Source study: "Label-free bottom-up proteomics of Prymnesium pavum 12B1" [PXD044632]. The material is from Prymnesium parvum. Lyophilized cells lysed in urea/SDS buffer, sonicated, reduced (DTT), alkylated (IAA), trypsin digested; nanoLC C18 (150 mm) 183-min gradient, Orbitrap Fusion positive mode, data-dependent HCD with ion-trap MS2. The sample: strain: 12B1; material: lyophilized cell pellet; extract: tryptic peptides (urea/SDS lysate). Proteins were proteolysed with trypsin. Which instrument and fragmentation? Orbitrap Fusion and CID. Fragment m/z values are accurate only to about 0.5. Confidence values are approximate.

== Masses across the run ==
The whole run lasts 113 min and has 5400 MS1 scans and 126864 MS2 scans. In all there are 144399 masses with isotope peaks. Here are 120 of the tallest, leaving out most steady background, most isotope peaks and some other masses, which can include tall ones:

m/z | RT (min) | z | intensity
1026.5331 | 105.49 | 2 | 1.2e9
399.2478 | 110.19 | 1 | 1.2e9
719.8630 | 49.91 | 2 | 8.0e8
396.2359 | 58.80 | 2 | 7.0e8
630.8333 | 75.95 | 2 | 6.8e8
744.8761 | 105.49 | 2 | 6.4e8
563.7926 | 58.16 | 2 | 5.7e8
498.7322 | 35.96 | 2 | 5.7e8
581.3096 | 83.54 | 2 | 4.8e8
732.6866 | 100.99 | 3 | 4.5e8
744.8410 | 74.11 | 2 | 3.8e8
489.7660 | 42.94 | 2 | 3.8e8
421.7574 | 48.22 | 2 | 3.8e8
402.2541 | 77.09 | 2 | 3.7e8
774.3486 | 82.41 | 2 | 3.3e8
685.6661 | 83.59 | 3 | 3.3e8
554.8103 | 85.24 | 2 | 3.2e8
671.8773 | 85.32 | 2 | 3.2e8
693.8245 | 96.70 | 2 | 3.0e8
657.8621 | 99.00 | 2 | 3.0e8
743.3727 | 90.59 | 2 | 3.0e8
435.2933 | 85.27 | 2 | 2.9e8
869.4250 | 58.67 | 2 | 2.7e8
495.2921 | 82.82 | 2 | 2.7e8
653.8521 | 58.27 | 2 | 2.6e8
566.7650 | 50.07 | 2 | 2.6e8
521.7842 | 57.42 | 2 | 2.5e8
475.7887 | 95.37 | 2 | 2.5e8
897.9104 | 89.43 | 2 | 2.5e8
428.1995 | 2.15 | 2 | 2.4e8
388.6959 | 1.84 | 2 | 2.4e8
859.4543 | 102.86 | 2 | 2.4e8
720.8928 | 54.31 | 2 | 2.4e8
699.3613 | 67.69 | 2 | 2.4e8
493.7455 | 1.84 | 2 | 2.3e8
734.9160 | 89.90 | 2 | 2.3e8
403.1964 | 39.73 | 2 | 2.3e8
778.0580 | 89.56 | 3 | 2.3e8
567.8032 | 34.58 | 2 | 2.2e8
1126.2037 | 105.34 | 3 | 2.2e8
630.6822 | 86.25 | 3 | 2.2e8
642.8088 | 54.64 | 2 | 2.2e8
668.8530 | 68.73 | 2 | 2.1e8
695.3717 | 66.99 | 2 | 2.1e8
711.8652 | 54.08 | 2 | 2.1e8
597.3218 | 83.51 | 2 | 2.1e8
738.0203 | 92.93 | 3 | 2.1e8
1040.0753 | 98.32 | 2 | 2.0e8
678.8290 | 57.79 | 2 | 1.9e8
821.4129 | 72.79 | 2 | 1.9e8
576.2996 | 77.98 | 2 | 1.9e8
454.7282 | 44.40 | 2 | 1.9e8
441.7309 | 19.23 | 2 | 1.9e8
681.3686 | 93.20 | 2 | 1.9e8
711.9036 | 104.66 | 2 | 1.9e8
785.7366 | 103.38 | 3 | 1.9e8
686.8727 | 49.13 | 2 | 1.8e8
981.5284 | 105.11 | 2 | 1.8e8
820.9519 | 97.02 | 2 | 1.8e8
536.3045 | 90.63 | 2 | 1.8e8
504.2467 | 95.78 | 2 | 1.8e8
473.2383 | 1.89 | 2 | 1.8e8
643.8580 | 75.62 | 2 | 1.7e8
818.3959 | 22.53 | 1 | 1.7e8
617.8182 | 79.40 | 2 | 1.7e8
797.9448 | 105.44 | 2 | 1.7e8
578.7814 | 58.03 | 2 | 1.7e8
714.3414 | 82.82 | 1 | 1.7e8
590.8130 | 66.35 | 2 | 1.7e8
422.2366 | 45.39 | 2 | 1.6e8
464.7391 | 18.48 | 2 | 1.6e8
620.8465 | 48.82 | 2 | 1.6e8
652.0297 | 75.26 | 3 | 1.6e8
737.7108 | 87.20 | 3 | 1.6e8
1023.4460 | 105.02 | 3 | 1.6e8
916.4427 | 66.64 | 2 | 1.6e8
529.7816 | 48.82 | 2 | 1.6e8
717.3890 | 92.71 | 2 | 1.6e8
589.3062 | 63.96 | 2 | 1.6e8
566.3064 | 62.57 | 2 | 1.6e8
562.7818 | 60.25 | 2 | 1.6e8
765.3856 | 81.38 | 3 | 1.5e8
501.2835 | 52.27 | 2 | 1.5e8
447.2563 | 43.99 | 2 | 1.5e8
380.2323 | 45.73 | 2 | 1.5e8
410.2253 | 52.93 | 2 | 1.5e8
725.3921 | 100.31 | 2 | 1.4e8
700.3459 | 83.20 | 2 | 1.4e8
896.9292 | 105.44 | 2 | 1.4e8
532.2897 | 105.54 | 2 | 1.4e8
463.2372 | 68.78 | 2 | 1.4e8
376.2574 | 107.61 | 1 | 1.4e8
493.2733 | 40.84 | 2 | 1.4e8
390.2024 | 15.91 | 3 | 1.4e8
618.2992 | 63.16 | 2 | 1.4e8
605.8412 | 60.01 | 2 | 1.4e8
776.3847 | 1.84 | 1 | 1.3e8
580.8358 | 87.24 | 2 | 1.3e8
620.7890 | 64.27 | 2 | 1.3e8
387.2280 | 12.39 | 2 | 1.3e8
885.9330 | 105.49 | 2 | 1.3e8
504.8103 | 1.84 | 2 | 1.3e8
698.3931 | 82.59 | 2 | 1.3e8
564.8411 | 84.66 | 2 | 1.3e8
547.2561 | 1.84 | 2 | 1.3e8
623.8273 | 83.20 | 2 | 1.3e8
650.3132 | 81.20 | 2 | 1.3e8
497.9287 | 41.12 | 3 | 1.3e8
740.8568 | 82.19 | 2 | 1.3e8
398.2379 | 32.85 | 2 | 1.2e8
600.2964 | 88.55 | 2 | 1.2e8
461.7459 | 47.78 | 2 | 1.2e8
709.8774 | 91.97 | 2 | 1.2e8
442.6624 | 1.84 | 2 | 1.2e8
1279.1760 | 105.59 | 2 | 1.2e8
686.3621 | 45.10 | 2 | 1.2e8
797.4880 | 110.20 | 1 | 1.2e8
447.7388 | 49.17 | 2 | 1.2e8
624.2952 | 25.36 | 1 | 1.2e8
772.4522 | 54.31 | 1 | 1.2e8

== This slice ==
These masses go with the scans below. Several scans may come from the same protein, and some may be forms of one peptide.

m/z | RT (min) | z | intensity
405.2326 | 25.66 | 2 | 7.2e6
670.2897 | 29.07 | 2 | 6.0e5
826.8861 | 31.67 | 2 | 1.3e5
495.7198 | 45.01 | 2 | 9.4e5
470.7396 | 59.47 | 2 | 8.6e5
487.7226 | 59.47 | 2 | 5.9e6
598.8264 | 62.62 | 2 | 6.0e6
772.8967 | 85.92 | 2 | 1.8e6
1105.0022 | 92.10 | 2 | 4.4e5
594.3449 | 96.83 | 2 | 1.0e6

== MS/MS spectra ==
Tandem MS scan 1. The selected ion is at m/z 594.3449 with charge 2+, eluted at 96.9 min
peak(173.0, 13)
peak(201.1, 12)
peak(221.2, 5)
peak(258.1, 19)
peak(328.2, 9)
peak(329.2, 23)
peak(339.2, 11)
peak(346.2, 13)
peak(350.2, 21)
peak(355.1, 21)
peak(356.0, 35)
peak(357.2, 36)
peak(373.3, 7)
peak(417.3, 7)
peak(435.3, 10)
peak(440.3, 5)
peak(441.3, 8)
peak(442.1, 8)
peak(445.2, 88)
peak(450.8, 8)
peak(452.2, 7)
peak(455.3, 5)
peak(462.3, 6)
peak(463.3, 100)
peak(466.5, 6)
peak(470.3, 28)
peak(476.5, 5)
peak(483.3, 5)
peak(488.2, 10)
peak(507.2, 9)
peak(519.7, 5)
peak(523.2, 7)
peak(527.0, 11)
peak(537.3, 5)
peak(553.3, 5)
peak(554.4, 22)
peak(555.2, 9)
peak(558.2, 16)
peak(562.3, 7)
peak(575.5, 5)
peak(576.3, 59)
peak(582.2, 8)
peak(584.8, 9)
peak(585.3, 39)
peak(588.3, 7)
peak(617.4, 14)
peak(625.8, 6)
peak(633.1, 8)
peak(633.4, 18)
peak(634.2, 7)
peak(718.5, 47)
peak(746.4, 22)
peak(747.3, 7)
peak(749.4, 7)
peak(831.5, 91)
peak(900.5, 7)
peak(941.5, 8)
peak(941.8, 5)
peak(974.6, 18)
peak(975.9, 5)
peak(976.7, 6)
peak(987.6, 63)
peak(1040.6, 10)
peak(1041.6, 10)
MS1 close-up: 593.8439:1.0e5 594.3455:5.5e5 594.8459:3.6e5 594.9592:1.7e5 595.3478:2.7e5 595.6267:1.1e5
Peaks accounted for: 373.3 = y(3); 488.2 = y(4); 617.4 = y(5); 718.5 = y(6); 831.5 = y(7); 987.6 = y(9); 201.1 = b(2); 258.1 = b(3); 357.2 = b(4); 470.3 = b(5); 339.2 = b(4)-H2O; 452.2 = b(5)-H2O; 553.3 = b(6)-H2O; 173.0 = a(2); 329.2 = a(4); 900.5 = a(9); 585.3 = precursor-H2O 2+
Possible sequences:
1) SLGVLTEDILK [99%]

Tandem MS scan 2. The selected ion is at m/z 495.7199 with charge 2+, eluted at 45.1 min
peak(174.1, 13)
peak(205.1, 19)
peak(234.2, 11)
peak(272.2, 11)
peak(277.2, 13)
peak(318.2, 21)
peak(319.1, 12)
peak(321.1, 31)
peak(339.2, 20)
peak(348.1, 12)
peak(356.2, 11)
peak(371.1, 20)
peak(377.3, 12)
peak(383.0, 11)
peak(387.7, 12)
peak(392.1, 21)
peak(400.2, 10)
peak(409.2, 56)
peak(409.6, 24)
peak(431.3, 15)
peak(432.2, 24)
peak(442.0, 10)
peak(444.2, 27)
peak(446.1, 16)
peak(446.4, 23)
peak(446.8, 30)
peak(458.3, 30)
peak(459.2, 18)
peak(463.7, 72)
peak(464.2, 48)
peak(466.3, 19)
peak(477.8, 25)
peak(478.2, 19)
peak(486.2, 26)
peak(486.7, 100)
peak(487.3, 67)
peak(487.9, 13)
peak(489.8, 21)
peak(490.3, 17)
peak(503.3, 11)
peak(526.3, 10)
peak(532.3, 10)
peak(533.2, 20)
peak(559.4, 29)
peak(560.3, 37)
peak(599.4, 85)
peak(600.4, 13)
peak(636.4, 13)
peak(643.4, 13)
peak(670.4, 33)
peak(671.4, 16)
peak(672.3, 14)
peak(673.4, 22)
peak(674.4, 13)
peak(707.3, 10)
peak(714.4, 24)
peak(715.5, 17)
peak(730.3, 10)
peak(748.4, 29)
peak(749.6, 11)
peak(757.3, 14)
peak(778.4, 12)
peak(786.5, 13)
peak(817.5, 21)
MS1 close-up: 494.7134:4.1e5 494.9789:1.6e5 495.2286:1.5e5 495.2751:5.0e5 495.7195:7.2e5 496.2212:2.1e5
Peaks accounted for: 234.2 = y(2); 371.1 = y(3); 486.2 = y(4); 599.4 = y(5); 670.4 = y(6); 817.5 = y(7); 409.2 = y(7) 2+; 174.1 = b(1); 321.1 = b(2); 392.1 = b(3); 757.3 = b(6); 486.7 = precursor-H2O 2+; 600.4 = y(5) isotope; 671.4 = y(6) isotope
Possible sequences:
1) (+42.01)-MM(+15.99)ALDHSK [98%]

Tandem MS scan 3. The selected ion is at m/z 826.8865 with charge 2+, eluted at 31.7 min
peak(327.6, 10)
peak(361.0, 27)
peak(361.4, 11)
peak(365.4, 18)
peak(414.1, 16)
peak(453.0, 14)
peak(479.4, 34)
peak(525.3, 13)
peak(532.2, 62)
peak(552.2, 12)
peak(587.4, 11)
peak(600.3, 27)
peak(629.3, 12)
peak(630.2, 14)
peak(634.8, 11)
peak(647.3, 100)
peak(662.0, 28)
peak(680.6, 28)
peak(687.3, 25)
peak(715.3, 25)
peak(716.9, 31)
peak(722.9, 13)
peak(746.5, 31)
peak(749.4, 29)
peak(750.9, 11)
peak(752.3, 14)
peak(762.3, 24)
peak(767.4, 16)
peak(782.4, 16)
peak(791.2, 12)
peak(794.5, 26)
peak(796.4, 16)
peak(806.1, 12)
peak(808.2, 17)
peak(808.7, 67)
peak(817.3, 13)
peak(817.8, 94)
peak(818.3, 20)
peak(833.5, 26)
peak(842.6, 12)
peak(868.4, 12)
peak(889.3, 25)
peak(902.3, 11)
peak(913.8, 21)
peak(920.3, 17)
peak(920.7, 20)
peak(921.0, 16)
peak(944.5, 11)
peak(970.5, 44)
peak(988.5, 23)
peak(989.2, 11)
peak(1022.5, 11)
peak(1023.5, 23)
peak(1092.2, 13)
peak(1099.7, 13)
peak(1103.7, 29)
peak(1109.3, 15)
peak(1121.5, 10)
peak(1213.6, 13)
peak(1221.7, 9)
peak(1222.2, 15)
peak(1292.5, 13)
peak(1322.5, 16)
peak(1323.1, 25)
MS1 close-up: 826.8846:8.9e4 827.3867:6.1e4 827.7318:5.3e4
Peaks accounted for: 361.4 = y(3); 532.2 = y(5); 647.3 = y(6); 746.5 = y(7); 833.5 = y(8); 920.7 = y(9); 1221.7 = y(12); 1322.5 = y(13); 1121.5 = b(11); 1292.5 = b(13); 629.3 = y(6)-H2O; 630.2 = y(6)-NH3; 716.9 = y(14)-H2O 2+; 715.3 = b(7)-H2O; 988.5 = b(10)-H2O; 1103.7 = b(11)-H2O; 817.8 = precursor-H2O 2+
Possible sequences:
1) TTQTETASSVDGNSVR [99%]

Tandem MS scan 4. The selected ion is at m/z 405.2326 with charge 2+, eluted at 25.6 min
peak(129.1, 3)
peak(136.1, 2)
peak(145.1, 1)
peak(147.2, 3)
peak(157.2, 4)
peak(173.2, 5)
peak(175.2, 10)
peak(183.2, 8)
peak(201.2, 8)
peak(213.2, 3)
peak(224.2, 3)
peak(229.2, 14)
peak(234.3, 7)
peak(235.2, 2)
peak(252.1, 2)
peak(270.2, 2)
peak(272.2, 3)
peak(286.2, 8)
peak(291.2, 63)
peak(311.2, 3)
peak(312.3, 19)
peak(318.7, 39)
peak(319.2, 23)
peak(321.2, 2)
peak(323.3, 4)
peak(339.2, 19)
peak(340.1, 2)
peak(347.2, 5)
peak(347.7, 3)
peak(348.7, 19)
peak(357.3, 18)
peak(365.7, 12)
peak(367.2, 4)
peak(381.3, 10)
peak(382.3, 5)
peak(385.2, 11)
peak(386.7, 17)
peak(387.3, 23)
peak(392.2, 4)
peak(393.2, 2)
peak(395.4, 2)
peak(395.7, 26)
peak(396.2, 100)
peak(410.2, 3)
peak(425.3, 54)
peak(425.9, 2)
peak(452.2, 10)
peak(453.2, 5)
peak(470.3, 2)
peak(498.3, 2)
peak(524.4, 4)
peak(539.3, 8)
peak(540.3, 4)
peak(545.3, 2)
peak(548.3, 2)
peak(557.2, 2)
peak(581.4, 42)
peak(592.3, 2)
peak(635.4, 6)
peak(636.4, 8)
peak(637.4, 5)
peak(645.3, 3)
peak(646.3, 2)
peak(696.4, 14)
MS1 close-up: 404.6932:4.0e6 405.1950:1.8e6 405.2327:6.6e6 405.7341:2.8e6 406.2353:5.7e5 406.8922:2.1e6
Peaks accounted for: 175.2 = y(1); 312.3 = y(2); 425.3 = y(3); 524.4 = y(4); 581.4 = y(5); 291.2 = y(5) 2+; 696.4 = y(6); 348.7 = y(6) 2+; 229.2 = b(2); 286.2 = b(3); 385.2 = b(4); 498.3 = b(5); 635.4 = b(6); 157.2 = y(1)-H2O; 367.2 = b(4)-H2O; 201.2 = a(2); 357.3 = a(4); 396.2 = precursor-H2O 2+
Possible sequences:
1) LDGVLHR [99%]

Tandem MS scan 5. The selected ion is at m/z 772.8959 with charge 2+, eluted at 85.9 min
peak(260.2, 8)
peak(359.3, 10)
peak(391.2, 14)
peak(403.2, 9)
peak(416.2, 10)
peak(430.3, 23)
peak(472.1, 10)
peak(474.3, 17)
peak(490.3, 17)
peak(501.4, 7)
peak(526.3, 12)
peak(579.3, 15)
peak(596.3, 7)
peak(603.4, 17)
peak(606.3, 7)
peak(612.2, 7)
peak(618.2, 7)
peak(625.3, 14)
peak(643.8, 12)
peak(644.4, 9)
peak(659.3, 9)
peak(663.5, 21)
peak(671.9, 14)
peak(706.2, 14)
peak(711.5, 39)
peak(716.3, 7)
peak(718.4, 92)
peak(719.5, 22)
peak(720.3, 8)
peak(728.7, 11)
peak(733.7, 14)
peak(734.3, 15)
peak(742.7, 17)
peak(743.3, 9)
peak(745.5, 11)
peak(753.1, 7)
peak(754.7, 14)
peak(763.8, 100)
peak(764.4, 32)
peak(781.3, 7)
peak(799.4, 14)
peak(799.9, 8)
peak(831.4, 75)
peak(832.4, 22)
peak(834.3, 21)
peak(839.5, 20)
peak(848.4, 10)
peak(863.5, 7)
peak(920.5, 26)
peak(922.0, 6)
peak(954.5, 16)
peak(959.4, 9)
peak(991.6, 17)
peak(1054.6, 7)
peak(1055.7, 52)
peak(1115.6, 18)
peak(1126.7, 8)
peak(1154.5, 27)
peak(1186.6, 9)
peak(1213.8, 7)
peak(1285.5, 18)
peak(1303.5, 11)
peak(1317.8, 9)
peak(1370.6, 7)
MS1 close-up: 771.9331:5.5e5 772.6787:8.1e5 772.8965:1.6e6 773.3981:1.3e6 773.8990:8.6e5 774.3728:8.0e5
Peaks accounted for: 260.2 = y(2); 359.3 = y(3); 430.3 = y(4); 501.4 = y(5); 711.5 = y(7); 839.5 = y(8); 954.5 = y(9); 1055.7 = y(10); 1126.7 = y(11); 1213.8 = y(12); 671.9 = y(13) 2+; 490.3 = b(5); 706.2 = b(7); 834.3 = b(8); 1115.6 = b(11); 1186.6 = b(12); 1285.5 = b(13); 391.2 = a(4); 763.8 = precursor-H2O 2+
Possible sequences:
1) AMESATDQPLAAVLK [99%]

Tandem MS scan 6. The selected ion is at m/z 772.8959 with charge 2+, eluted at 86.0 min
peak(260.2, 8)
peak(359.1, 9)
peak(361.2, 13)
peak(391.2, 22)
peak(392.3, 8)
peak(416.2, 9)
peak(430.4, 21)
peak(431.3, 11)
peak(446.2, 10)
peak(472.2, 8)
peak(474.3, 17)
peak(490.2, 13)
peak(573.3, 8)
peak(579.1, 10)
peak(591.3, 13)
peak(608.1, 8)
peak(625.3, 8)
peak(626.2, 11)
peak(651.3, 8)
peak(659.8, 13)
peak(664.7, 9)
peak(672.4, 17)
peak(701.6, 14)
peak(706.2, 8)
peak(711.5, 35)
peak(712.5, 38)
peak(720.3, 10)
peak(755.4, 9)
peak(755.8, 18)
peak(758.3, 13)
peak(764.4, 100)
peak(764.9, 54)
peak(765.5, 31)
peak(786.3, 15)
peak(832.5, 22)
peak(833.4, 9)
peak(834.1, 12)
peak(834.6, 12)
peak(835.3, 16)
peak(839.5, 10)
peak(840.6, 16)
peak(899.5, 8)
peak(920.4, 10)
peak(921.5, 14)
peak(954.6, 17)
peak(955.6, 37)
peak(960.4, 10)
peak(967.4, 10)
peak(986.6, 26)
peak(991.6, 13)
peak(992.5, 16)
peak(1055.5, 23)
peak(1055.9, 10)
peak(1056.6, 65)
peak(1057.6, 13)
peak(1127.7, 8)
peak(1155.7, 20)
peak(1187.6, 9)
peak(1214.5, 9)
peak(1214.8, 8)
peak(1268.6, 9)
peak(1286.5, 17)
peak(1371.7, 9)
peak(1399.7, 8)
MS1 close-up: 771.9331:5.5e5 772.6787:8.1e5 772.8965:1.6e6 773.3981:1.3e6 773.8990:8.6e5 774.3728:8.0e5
The same precursor as scan 5 and at about the same time. Recurring here: scan 5's b(7), y(2), y(3), y(4), y(7), y(8), y(9) and y(10).
Peaks accounted for: 260.2 = y(2); 359.1 = y(3); 430.4 = y(4); 711.5 = y(7); 839.5 = y(8); 954.6 = y(9); 1055.5 = y(10); 490.2 = b(5); 591.3 = b(6); 706.2 = b(7); 472.2 = b(5)-H2O; 573.3 = b(6)-H2O; 1268.6 = b(13)-NH3; 391.2 = a(4); 764.9 = precursor-NH3 2+
Possible sequences:
1) AMESATDQPLAAVLK [99%]

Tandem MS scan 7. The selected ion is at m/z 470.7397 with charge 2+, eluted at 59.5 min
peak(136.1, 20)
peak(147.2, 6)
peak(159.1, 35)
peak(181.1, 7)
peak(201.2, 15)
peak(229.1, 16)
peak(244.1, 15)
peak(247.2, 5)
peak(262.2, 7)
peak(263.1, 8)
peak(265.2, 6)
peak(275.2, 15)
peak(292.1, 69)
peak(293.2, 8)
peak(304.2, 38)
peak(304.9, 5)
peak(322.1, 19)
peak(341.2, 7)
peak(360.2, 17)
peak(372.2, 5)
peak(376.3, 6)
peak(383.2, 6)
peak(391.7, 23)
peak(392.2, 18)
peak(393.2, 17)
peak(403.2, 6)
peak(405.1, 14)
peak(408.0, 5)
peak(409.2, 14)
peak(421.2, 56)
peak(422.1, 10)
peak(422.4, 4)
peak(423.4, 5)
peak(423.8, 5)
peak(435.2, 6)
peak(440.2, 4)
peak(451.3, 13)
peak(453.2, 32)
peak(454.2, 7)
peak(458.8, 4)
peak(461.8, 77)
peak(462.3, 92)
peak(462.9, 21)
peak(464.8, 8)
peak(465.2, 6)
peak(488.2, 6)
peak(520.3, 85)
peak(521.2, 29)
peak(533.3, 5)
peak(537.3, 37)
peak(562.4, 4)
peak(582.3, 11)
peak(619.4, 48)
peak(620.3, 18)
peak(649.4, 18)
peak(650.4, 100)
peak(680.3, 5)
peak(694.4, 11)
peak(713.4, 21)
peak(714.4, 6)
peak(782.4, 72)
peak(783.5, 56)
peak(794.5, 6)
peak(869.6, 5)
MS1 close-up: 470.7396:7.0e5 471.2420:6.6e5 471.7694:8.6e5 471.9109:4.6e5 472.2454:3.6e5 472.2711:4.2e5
Peaks accounted for: 147.2 = y(1); 520.3 = y(4); 619.4 = y(5); 782.4 = y(6); 391.7 = y(6) 2+; 869.6 = y(7); 435.2 = y(7) 2+; 159.1 = b(2); 322.1 = b(3); 421.2 = b(4); 794.5 = b(7); 405.1 = y(3)-H2O; 304.2 = b(3)-H2O; 403.2 = b(4)-H2O; 461.8 = precursor-H2O 2+; 136.1 = imm(Y); 422.1 = b(4) isotope; 521.2 = y(4) isotope; 620.3 = y(5) isotope
Possible sequences:
1) ASYVPFEK [99%]

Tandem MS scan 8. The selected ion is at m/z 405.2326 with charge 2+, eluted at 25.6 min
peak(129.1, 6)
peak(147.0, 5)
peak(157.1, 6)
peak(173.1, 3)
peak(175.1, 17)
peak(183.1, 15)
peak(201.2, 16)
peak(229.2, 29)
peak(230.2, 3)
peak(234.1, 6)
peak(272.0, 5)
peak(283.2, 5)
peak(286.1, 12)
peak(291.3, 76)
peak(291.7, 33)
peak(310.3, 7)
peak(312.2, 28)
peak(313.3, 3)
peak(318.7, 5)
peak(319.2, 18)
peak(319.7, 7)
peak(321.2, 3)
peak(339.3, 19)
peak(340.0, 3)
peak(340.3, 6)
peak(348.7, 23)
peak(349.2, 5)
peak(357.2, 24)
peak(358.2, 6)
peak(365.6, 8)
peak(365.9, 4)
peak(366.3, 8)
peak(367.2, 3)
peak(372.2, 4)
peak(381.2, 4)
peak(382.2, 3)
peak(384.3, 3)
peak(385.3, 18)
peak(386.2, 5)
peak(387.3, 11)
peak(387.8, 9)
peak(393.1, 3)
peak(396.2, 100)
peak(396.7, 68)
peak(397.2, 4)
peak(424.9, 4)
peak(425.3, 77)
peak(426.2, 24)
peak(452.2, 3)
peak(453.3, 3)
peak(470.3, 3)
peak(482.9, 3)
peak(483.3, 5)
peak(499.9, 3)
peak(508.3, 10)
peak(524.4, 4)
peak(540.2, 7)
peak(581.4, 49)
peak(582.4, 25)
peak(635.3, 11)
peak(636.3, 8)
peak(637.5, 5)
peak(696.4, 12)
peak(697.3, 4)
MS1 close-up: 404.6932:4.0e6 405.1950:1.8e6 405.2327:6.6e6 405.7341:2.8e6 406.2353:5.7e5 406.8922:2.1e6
The same precursor as scan 4 and at about the same time. Recurring here: scan 4's y(1), y(2), y(3), y(4), y(5), y(5) 2+, y(6) and y(6) 2+.
Peaks accounted for: 175.1 = y(1); 312.2 = y(2); 425.3 = y(3); 524.4 = y(4); 581.4 = y(5); 291.3 = y(5) 2+; 696.4 = y(6); 348.7 = y(6) 2+; 229.2 = b(2); 286.1 = b(3); 385.3 = b(4); 635.3 = b(6); 157.1 = y(1)-H2O; 201.2 = a(2); 357.2 = a(4); 470.3 = a(5); 396.2 = precursor-H2O 2+; 386.2 = b(4) isotope; 426.2 = y(3) isotope; 582.4 = y(5) isotope; 697.3 = y(6) isotope
Possible sequences:
1) LDGVLHR [98%]

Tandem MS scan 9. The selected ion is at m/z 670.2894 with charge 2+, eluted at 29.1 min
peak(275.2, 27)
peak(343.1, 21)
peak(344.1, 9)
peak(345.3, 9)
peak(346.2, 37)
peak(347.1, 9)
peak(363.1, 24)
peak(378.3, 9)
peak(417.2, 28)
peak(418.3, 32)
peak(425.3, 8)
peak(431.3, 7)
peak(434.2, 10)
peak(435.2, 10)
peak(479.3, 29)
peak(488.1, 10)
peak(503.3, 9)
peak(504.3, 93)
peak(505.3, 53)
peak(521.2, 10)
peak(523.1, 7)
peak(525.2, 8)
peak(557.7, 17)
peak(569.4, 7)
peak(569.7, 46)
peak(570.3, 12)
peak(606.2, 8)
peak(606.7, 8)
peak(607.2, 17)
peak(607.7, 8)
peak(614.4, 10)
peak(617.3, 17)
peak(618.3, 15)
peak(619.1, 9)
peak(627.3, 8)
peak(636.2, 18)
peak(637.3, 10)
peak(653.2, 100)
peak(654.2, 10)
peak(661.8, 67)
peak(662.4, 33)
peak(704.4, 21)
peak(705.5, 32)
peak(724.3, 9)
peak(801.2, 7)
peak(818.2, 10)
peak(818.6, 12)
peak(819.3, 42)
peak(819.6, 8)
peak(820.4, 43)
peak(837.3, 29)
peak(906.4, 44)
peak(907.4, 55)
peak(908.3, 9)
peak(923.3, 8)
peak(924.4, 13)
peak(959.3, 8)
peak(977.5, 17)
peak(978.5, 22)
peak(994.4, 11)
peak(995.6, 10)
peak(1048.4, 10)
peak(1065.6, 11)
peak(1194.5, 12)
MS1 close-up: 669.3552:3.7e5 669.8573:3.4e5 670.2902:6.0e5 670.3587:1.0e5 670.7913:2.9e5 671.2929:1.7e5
Peaks accounted for: 275.2 = y(2); 346.2 = y(3); 417.2 = y(4); 504.3 = y(5); 617.3 = y(6); 704.4 = y(7); 819.3 = y(8); 906.4 = y(9); 977.5 = y(10); 569.7 = y(11) 2+; 363.1 = b(3); 434.2 = b(4); 521.2 = b(5); 636.2 = b(6); 923.3 = b(9); 994.4 = b(10); 959.3 = y(10)-H2O; 637.3 = b(6) isotope
Possible sequences:
1) DSC(+57.02)ASDSISAAQK [99%]

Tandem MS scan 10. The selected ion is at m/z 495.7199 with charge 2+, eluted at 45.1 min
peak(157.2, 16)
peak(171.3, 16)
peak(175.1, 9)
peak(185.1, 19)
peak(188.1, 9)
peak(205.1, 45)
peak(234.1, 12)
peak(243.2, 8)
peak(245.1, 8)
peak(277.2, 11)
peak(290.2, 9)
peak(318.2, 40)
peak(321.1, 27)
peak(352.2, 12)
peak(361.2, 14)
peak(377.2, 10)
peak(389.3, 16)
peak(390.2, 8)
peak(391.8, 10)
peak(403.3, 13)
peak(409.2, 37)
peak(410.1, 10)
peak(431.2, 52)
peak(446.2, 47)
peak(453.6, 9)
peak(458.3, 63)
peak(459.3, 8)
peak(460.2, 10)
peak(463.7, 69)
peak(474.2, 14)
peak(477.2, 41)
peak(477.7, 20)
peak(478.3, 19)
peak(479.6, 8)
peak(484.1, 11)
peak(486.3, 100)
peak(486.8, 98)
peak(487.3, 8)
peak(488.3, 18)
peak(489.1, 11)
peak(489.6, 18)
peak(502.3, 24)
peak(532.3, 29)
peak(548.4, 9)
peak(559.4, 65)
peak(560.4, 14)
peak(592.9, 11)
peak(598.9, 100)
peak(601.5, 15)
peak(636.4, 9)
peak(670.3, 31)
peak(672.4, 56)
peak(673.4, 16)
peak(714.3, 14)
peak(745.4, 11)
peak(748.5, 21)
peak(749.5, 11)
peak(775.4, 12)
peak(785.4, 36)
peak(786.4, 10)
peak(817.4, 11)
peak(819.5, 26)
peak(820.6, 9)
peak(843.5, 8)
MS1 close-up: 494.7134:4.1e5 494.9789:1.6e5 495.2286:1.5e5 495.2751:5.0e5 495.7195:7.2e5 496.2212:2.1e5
The same precursor as scan 2 and at about the same time. Shared peaks include scan 2's b(2), y(2), y(4), y(6), y(7) and y(7) 2+.
Peaks accounted for: 234.1 = y(2); 486.3 = y(4); 670.3 = y(6); 817.4 = y(7); 409.2 = y(7) 2+; 321.1 = b(2); 486.8 = precursor-H2O 2+
Possible sequences:
1) (+42.01)-MM(+15.99)ALDHSK [95%]

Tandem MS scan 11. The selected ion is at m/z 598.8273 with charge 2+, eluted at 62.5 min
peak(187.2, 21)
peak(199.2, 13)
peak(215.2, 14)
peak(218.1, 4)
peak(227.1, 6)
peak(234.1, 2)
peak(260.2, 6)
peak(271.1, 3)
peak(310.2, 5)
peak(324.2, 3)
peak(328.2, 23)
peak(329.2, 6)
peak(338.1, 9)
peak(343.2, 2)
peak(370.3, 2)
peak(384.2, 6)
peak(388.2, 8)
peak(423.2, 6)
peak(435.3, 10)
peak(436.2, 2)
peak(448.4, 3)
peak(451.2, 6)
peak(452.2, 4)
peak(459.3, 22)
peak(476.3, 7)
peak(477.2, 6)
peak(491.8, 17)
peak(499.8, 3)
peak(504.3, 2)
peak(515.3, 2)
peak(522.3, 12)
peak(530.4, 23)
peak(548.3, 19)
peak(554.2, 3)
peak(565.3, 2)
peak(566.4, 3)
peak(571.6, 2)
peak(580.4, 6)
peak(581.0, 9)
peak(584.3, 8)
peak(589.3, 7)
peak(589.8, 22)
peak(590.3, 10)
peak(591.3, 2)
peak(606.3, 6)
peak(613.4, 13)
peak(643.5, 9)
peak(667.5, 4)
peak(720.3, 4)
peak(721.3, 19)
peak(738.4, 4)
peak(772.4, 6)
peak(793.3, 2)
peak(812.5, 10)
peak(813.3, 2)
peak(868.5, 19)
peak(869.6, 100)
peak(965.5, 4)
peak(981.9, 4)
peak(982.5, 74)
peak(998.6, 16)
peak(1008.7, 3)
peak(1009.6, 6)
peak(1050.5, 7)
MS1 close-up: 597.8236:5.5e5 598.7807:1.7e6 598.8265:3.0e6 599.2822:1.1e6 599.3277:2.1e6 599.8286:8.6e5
Peaks accounted for: 260.2 = y(2); 388.2 = y(3); 459.3 = y(4); 530.4 = y(5); 643.5 = y(6); 772.4 = y(7); 869.6 = y(8); 435.3 = y(8) 2+; 998.6 = y(9); 499.8 = y(9) 2+; 548.3 = y(10) 2+; 199.2 = b(2); 328.2 = b(3); 554.2 = b(5); 667.5 = b(6); 738.4 = b(7); 1050.5 = b(10); 370.3 = y(3)-H2O; 310.2 = b(3)-H2O; 720.3 = b(7)-H2O; 589.8 = precursor-H2O 2+
Possible sequences:
1) TPEPELAAQLK [99%]

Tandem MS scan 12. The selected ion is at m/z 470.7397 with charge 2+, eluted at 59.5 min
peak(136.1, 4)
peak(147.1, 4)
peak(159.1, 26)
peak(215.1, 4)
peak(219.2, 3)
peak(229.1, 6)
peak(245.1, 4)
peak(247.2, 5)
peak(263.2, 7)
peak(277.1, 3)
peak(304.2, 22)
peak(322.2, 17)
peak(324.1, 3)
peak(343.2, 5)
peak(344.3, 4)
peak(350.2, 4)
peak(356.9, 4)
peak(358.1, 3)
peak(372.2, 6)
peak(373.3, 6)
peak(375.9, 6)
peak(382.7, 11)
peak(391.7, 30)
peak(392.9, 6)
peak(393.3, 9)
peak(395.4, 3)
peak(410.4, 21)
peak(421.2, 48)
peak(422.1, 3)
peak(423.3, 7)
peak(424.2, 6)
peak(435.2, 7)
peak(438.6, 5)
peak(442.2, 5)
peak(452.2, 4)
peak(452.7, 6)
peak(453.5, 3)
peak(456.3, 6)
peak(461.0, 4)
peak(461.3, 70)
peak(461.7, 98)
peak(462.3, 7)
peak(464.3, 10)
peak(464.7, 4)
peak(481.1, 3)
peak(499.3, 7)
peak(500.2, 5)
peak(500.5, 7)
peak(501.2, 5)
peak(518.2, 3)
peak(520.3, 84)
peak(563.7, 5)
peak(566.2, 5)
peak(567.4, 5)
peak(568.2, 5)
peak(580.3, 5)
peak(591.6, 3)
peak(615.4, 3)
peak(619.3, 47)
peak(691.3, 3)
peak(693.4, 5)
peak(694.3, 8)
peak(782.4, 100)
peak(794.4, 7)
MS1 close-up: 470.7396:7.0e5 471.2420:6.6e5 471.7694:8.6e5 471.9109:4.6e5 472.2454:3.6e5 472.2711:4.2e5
Same precursor as scan 7 and at about the same time. Recurring here: scan 7's b(3), b(4), b(7), y(1), y(4), y(5), y(6) and y(6) 2+.
Peaks accounted for: 147.1 = y(1); 423.3 = y(3); 520.3 = y(4); 619.3 = y(5); 782.4 = y(6); 391.7 = y(6) 2+; 159.1 = b(2); 322.2 = b(3); 421.2 = b(4); 518.2 = b(5); 794.4 = b(7); 382.7 = y(6)-H2O 2+; 304.2 = b(3)-H2O; 393.3 = a(4); 461.7 = precursor-H2O 2+; 136.1 = imm(Y); 422.1 = b(4) isotope
Possible sequences:
1) ASYVPFEK [99%]

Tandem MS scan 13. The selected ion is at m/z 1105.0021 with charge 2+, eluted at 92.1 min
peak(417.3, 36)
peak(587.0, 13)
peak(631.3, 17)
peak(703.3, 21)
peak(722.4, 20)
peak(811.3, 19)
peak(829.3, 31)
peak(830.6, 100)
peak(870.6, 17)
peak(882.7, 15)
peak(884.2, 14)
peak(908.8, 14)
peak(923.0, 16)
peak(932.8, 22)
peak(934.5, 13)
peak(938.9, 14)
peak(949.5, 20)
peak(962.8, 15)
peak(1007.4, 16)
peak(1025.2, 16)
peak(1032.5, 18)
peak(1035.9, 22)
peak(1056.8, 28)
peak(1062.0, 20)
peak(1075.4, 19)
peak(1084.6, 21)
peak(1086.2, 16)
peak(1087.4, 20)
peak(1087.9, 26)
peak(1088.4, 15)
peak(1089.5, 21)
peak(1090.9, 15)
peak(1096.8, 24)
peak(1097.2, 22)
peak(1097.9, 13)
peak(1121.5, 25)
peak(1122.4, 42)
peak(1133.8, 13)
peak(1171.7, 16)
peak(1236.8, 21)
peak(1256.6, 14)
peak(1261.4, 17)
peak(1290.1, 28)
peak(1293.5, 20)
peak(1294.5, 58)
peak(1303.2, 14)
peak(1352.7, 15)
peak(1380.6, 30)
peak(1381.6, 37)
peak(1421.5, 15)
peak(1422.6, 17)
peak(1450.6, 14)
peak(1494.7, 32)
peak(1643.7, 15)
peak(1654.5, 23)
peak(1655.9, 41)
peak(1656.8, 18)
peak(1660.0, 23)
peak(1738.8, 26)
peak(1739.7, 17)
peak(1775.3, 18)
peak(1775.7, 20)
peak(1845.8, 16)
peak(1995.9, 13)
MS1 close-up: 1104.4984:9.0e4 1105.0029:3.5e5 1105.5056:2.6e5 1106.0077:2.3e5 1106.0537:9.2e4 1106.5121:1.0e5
Peaks accounted for: 417.3 = y(5); 631.3 = y(7); 949.5 = y(10); 1121.5 = y(12); 1293.5 = y(14); 1380.6 = y(15); 829.3 = b(7); 811.3 = b(7)-H2O; 1845.8 = b(18)-H2O; 1096.8 = precursor-NH3 2+
Possible sequences:
1) LTAWDEISGDGDC(+57.02)GTTLAAGAK [90%]

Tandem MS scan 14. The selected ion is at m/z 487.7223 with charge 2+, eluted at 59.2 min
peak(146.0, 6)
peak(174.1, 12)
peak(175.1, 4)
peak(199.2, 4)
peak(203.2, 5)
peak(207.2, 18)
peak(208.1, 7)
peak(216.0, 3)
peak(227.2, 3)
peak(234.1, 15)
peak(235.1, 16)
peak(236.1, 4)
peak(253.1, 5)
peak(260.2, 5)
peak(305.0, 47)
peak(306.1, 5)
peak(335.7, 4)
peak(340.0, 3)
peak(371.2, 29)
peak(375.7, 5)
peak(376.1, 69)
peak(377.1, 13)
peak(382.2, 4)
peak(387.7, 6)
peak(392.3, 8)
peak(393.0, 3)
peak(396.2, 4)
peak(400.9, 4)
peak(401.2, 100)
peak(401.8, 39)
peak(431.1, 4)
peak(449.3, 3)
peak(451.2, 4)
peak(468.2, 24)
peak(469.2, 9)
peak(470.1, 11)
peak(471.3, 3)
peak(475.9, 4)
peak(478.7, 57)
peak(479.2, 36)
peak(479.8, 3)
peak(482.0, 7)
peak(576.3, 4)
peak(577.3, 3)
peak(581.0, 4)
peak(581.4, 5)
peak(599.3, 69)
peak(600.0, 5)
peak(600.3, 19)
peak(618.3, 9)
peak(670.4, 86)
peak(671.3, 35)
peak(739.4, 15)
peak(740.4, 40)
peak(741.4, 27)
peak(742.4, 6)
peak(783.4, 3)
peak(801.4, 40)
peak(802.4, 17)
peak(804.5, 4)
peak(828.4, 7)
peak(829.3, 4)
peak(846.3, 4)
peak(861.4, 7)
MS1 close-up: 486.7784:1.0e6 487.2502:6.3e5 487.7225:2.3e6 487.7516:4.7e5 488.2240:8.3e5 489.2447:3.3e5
Relative to scan 2, the neutral mass is about 16.00 Da lighter. The peaks in common include that scan's b(1), y(2), y(3), y(5) and y(6). Moved by the same mass, divided by the ion's charge: scan 2's b(2) to 305.0, b(3) to 376.1, y(7) to 801.4, y(7) 2+ to 401.2.
Peaks accounted for: 234.1 = y(2); 371.2 = y(3); 599.3 = y(5); 670.4 = y(6); 335.7 = y(6) 2+; 801.4 = y(7); 401.2 = y(7) 2+; 174.1 = b(1); 305.0 = b(2); 376.1 = b(3); 828.4 = b(7); 468.2 = y(4)-H2O; 581.4 = y(5)-H2O; 783.4 = y(7)-H2O; 392.3 = y(7)-H2O 2+; 146.0 = a(1); 576.3 = a(5); 478.7 = precursor-H2O 2+; 377.1 = b(3) isotope; 671.3 = y(6) isotope; 802.4 = y(7) isotope; 829.3 = b(7) isotope
Possible sequences:
1) (+42.01)-MMALDHSK [99%]

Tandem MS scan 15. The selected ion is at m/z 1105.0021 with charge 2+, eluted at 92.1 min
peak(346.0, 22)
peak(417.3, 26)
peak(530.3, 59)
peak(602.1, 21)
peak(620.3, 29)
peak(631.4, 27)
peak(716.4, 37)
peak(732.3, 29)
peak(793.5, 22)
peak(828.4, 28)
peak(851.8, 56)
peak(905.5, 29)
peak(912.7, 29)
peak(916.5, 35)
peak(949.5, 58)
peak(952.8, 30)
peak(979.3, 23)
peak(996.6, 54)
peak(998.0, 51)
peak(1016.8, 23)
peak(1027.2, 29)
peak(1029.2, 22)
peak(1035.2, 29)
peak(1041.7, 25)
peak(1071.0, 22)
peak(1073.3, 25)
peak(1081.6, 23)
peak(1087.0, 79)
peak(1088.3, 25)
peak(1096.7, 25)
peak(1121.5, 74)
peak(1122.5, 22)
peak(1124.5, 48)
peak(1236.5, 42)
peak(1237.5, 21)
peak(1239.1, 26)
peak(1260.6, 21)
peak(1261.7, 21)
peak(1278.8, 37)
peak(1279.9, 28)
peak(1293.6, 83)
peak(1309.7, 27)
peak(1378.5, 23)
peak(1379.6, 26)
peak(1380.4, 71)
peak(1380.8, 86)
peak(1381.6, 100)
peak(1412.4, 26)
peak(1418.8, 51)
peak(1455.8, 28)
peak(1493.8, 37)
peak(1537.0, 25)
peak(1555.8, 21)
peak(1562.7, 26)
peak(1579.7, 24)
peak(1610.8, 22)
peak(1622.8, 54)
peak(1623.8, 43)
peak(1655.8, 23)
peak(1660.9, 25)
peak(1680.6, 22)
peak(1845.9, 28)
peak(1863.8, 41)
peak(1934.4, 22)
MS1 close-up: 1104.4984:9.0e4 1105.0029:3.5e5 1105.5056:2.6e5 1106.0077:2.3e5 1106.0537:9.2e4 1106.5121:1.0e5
Same precursor as scan 13 and at about the same time. Shared peaks include scan 13's y(5), y(7), y(10), y(12), y(14) and y(15).
Peaks accounted for: 417.3 = y(5); 530.3 = y(6); 631.4 = y(7); 949.5 = y(10); 1121.5 = y(12); 1236.5 = y(13); 1293.6 = y(14); 1380.8 = y(15); 1493.8 = y(16); 1622.8 = y(17); 998.0 = y(20) 2+; 716.4 = b(6); 916.5 = b(8); 1260.6 = b(12); 1863.8 = b(18); 1122.5 = y(12) isotope; 1237.5 = y(13) isotope; 1261.7 = b(12) isotope; 1623.8 = y(17) isotope
Possible sequences:
1) LTAWDEISGDGDC(+57.02)GTTLAAGAK [99%]

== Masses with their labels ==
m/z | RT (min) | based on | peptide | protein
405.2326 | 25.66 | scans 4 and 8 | LDGVLHR | Uncharacterized protein (A0AB34JK11)
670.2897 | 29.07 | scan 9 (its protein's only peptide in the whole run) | DSC(+57.02)ASDSISAAQK | NADP-dependent oxidoreductase domain-containing protein (A0AB34JY22) (rests on one peptide)
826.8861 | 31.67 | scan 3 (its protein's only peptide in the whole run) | TTQTETASSVDGNSVR | CBS domain-containing protein (A0AB34J1R7) (rests on one peptide)
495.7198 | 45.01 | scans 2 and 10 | (+42.01)-MM(+15.99)ALDHSK | Uncharacterized protein (A0AB34JK11)
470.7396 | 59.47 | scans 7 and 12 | ASYVPFEK | Dihydroxyacetone kinase (A0AB34JXA3)
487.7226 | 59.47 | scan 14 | (+42.01)-MMALDHSK | Uncharacterized protein (A0AB34JK11)
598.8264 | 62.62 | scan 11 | TPEPELAAQLK | PABS domain-containing protein (A0AB34IJR8)
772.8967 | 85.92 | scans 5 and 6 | AMESATDQPLAAVLK | Dihydroxyacetone kinase (A0AB34JXA3)
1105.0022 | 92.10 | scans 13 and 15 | LTAWDEISGDGDC(+57.02)GTTLAAGAK | Dihydroxyacetone kinase (A0AB34JXA3)
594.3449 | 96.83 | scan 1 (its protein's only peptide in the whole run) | SLGVLTEDILK | SAP domain-containing protein (A0AB34K7N9) (rests on one peptide)

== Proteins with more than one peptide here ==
- Scans 2, 4, 8, 10 and 14: 2 peptides of Uncharacterized protein (AB1Y20_021633, A0AB34JK11). These scans cover residues 1-8 and 98-104 of its 204 residues.
- Scans 5, 6, 7, 12, 13 and 15: 3 peptides of Dihydroxyacetone kinase (AB1Y20_020571, A0AB34JXA3). These scans cover residues 388-409, 502-516 and 539-546 of its 569 residues.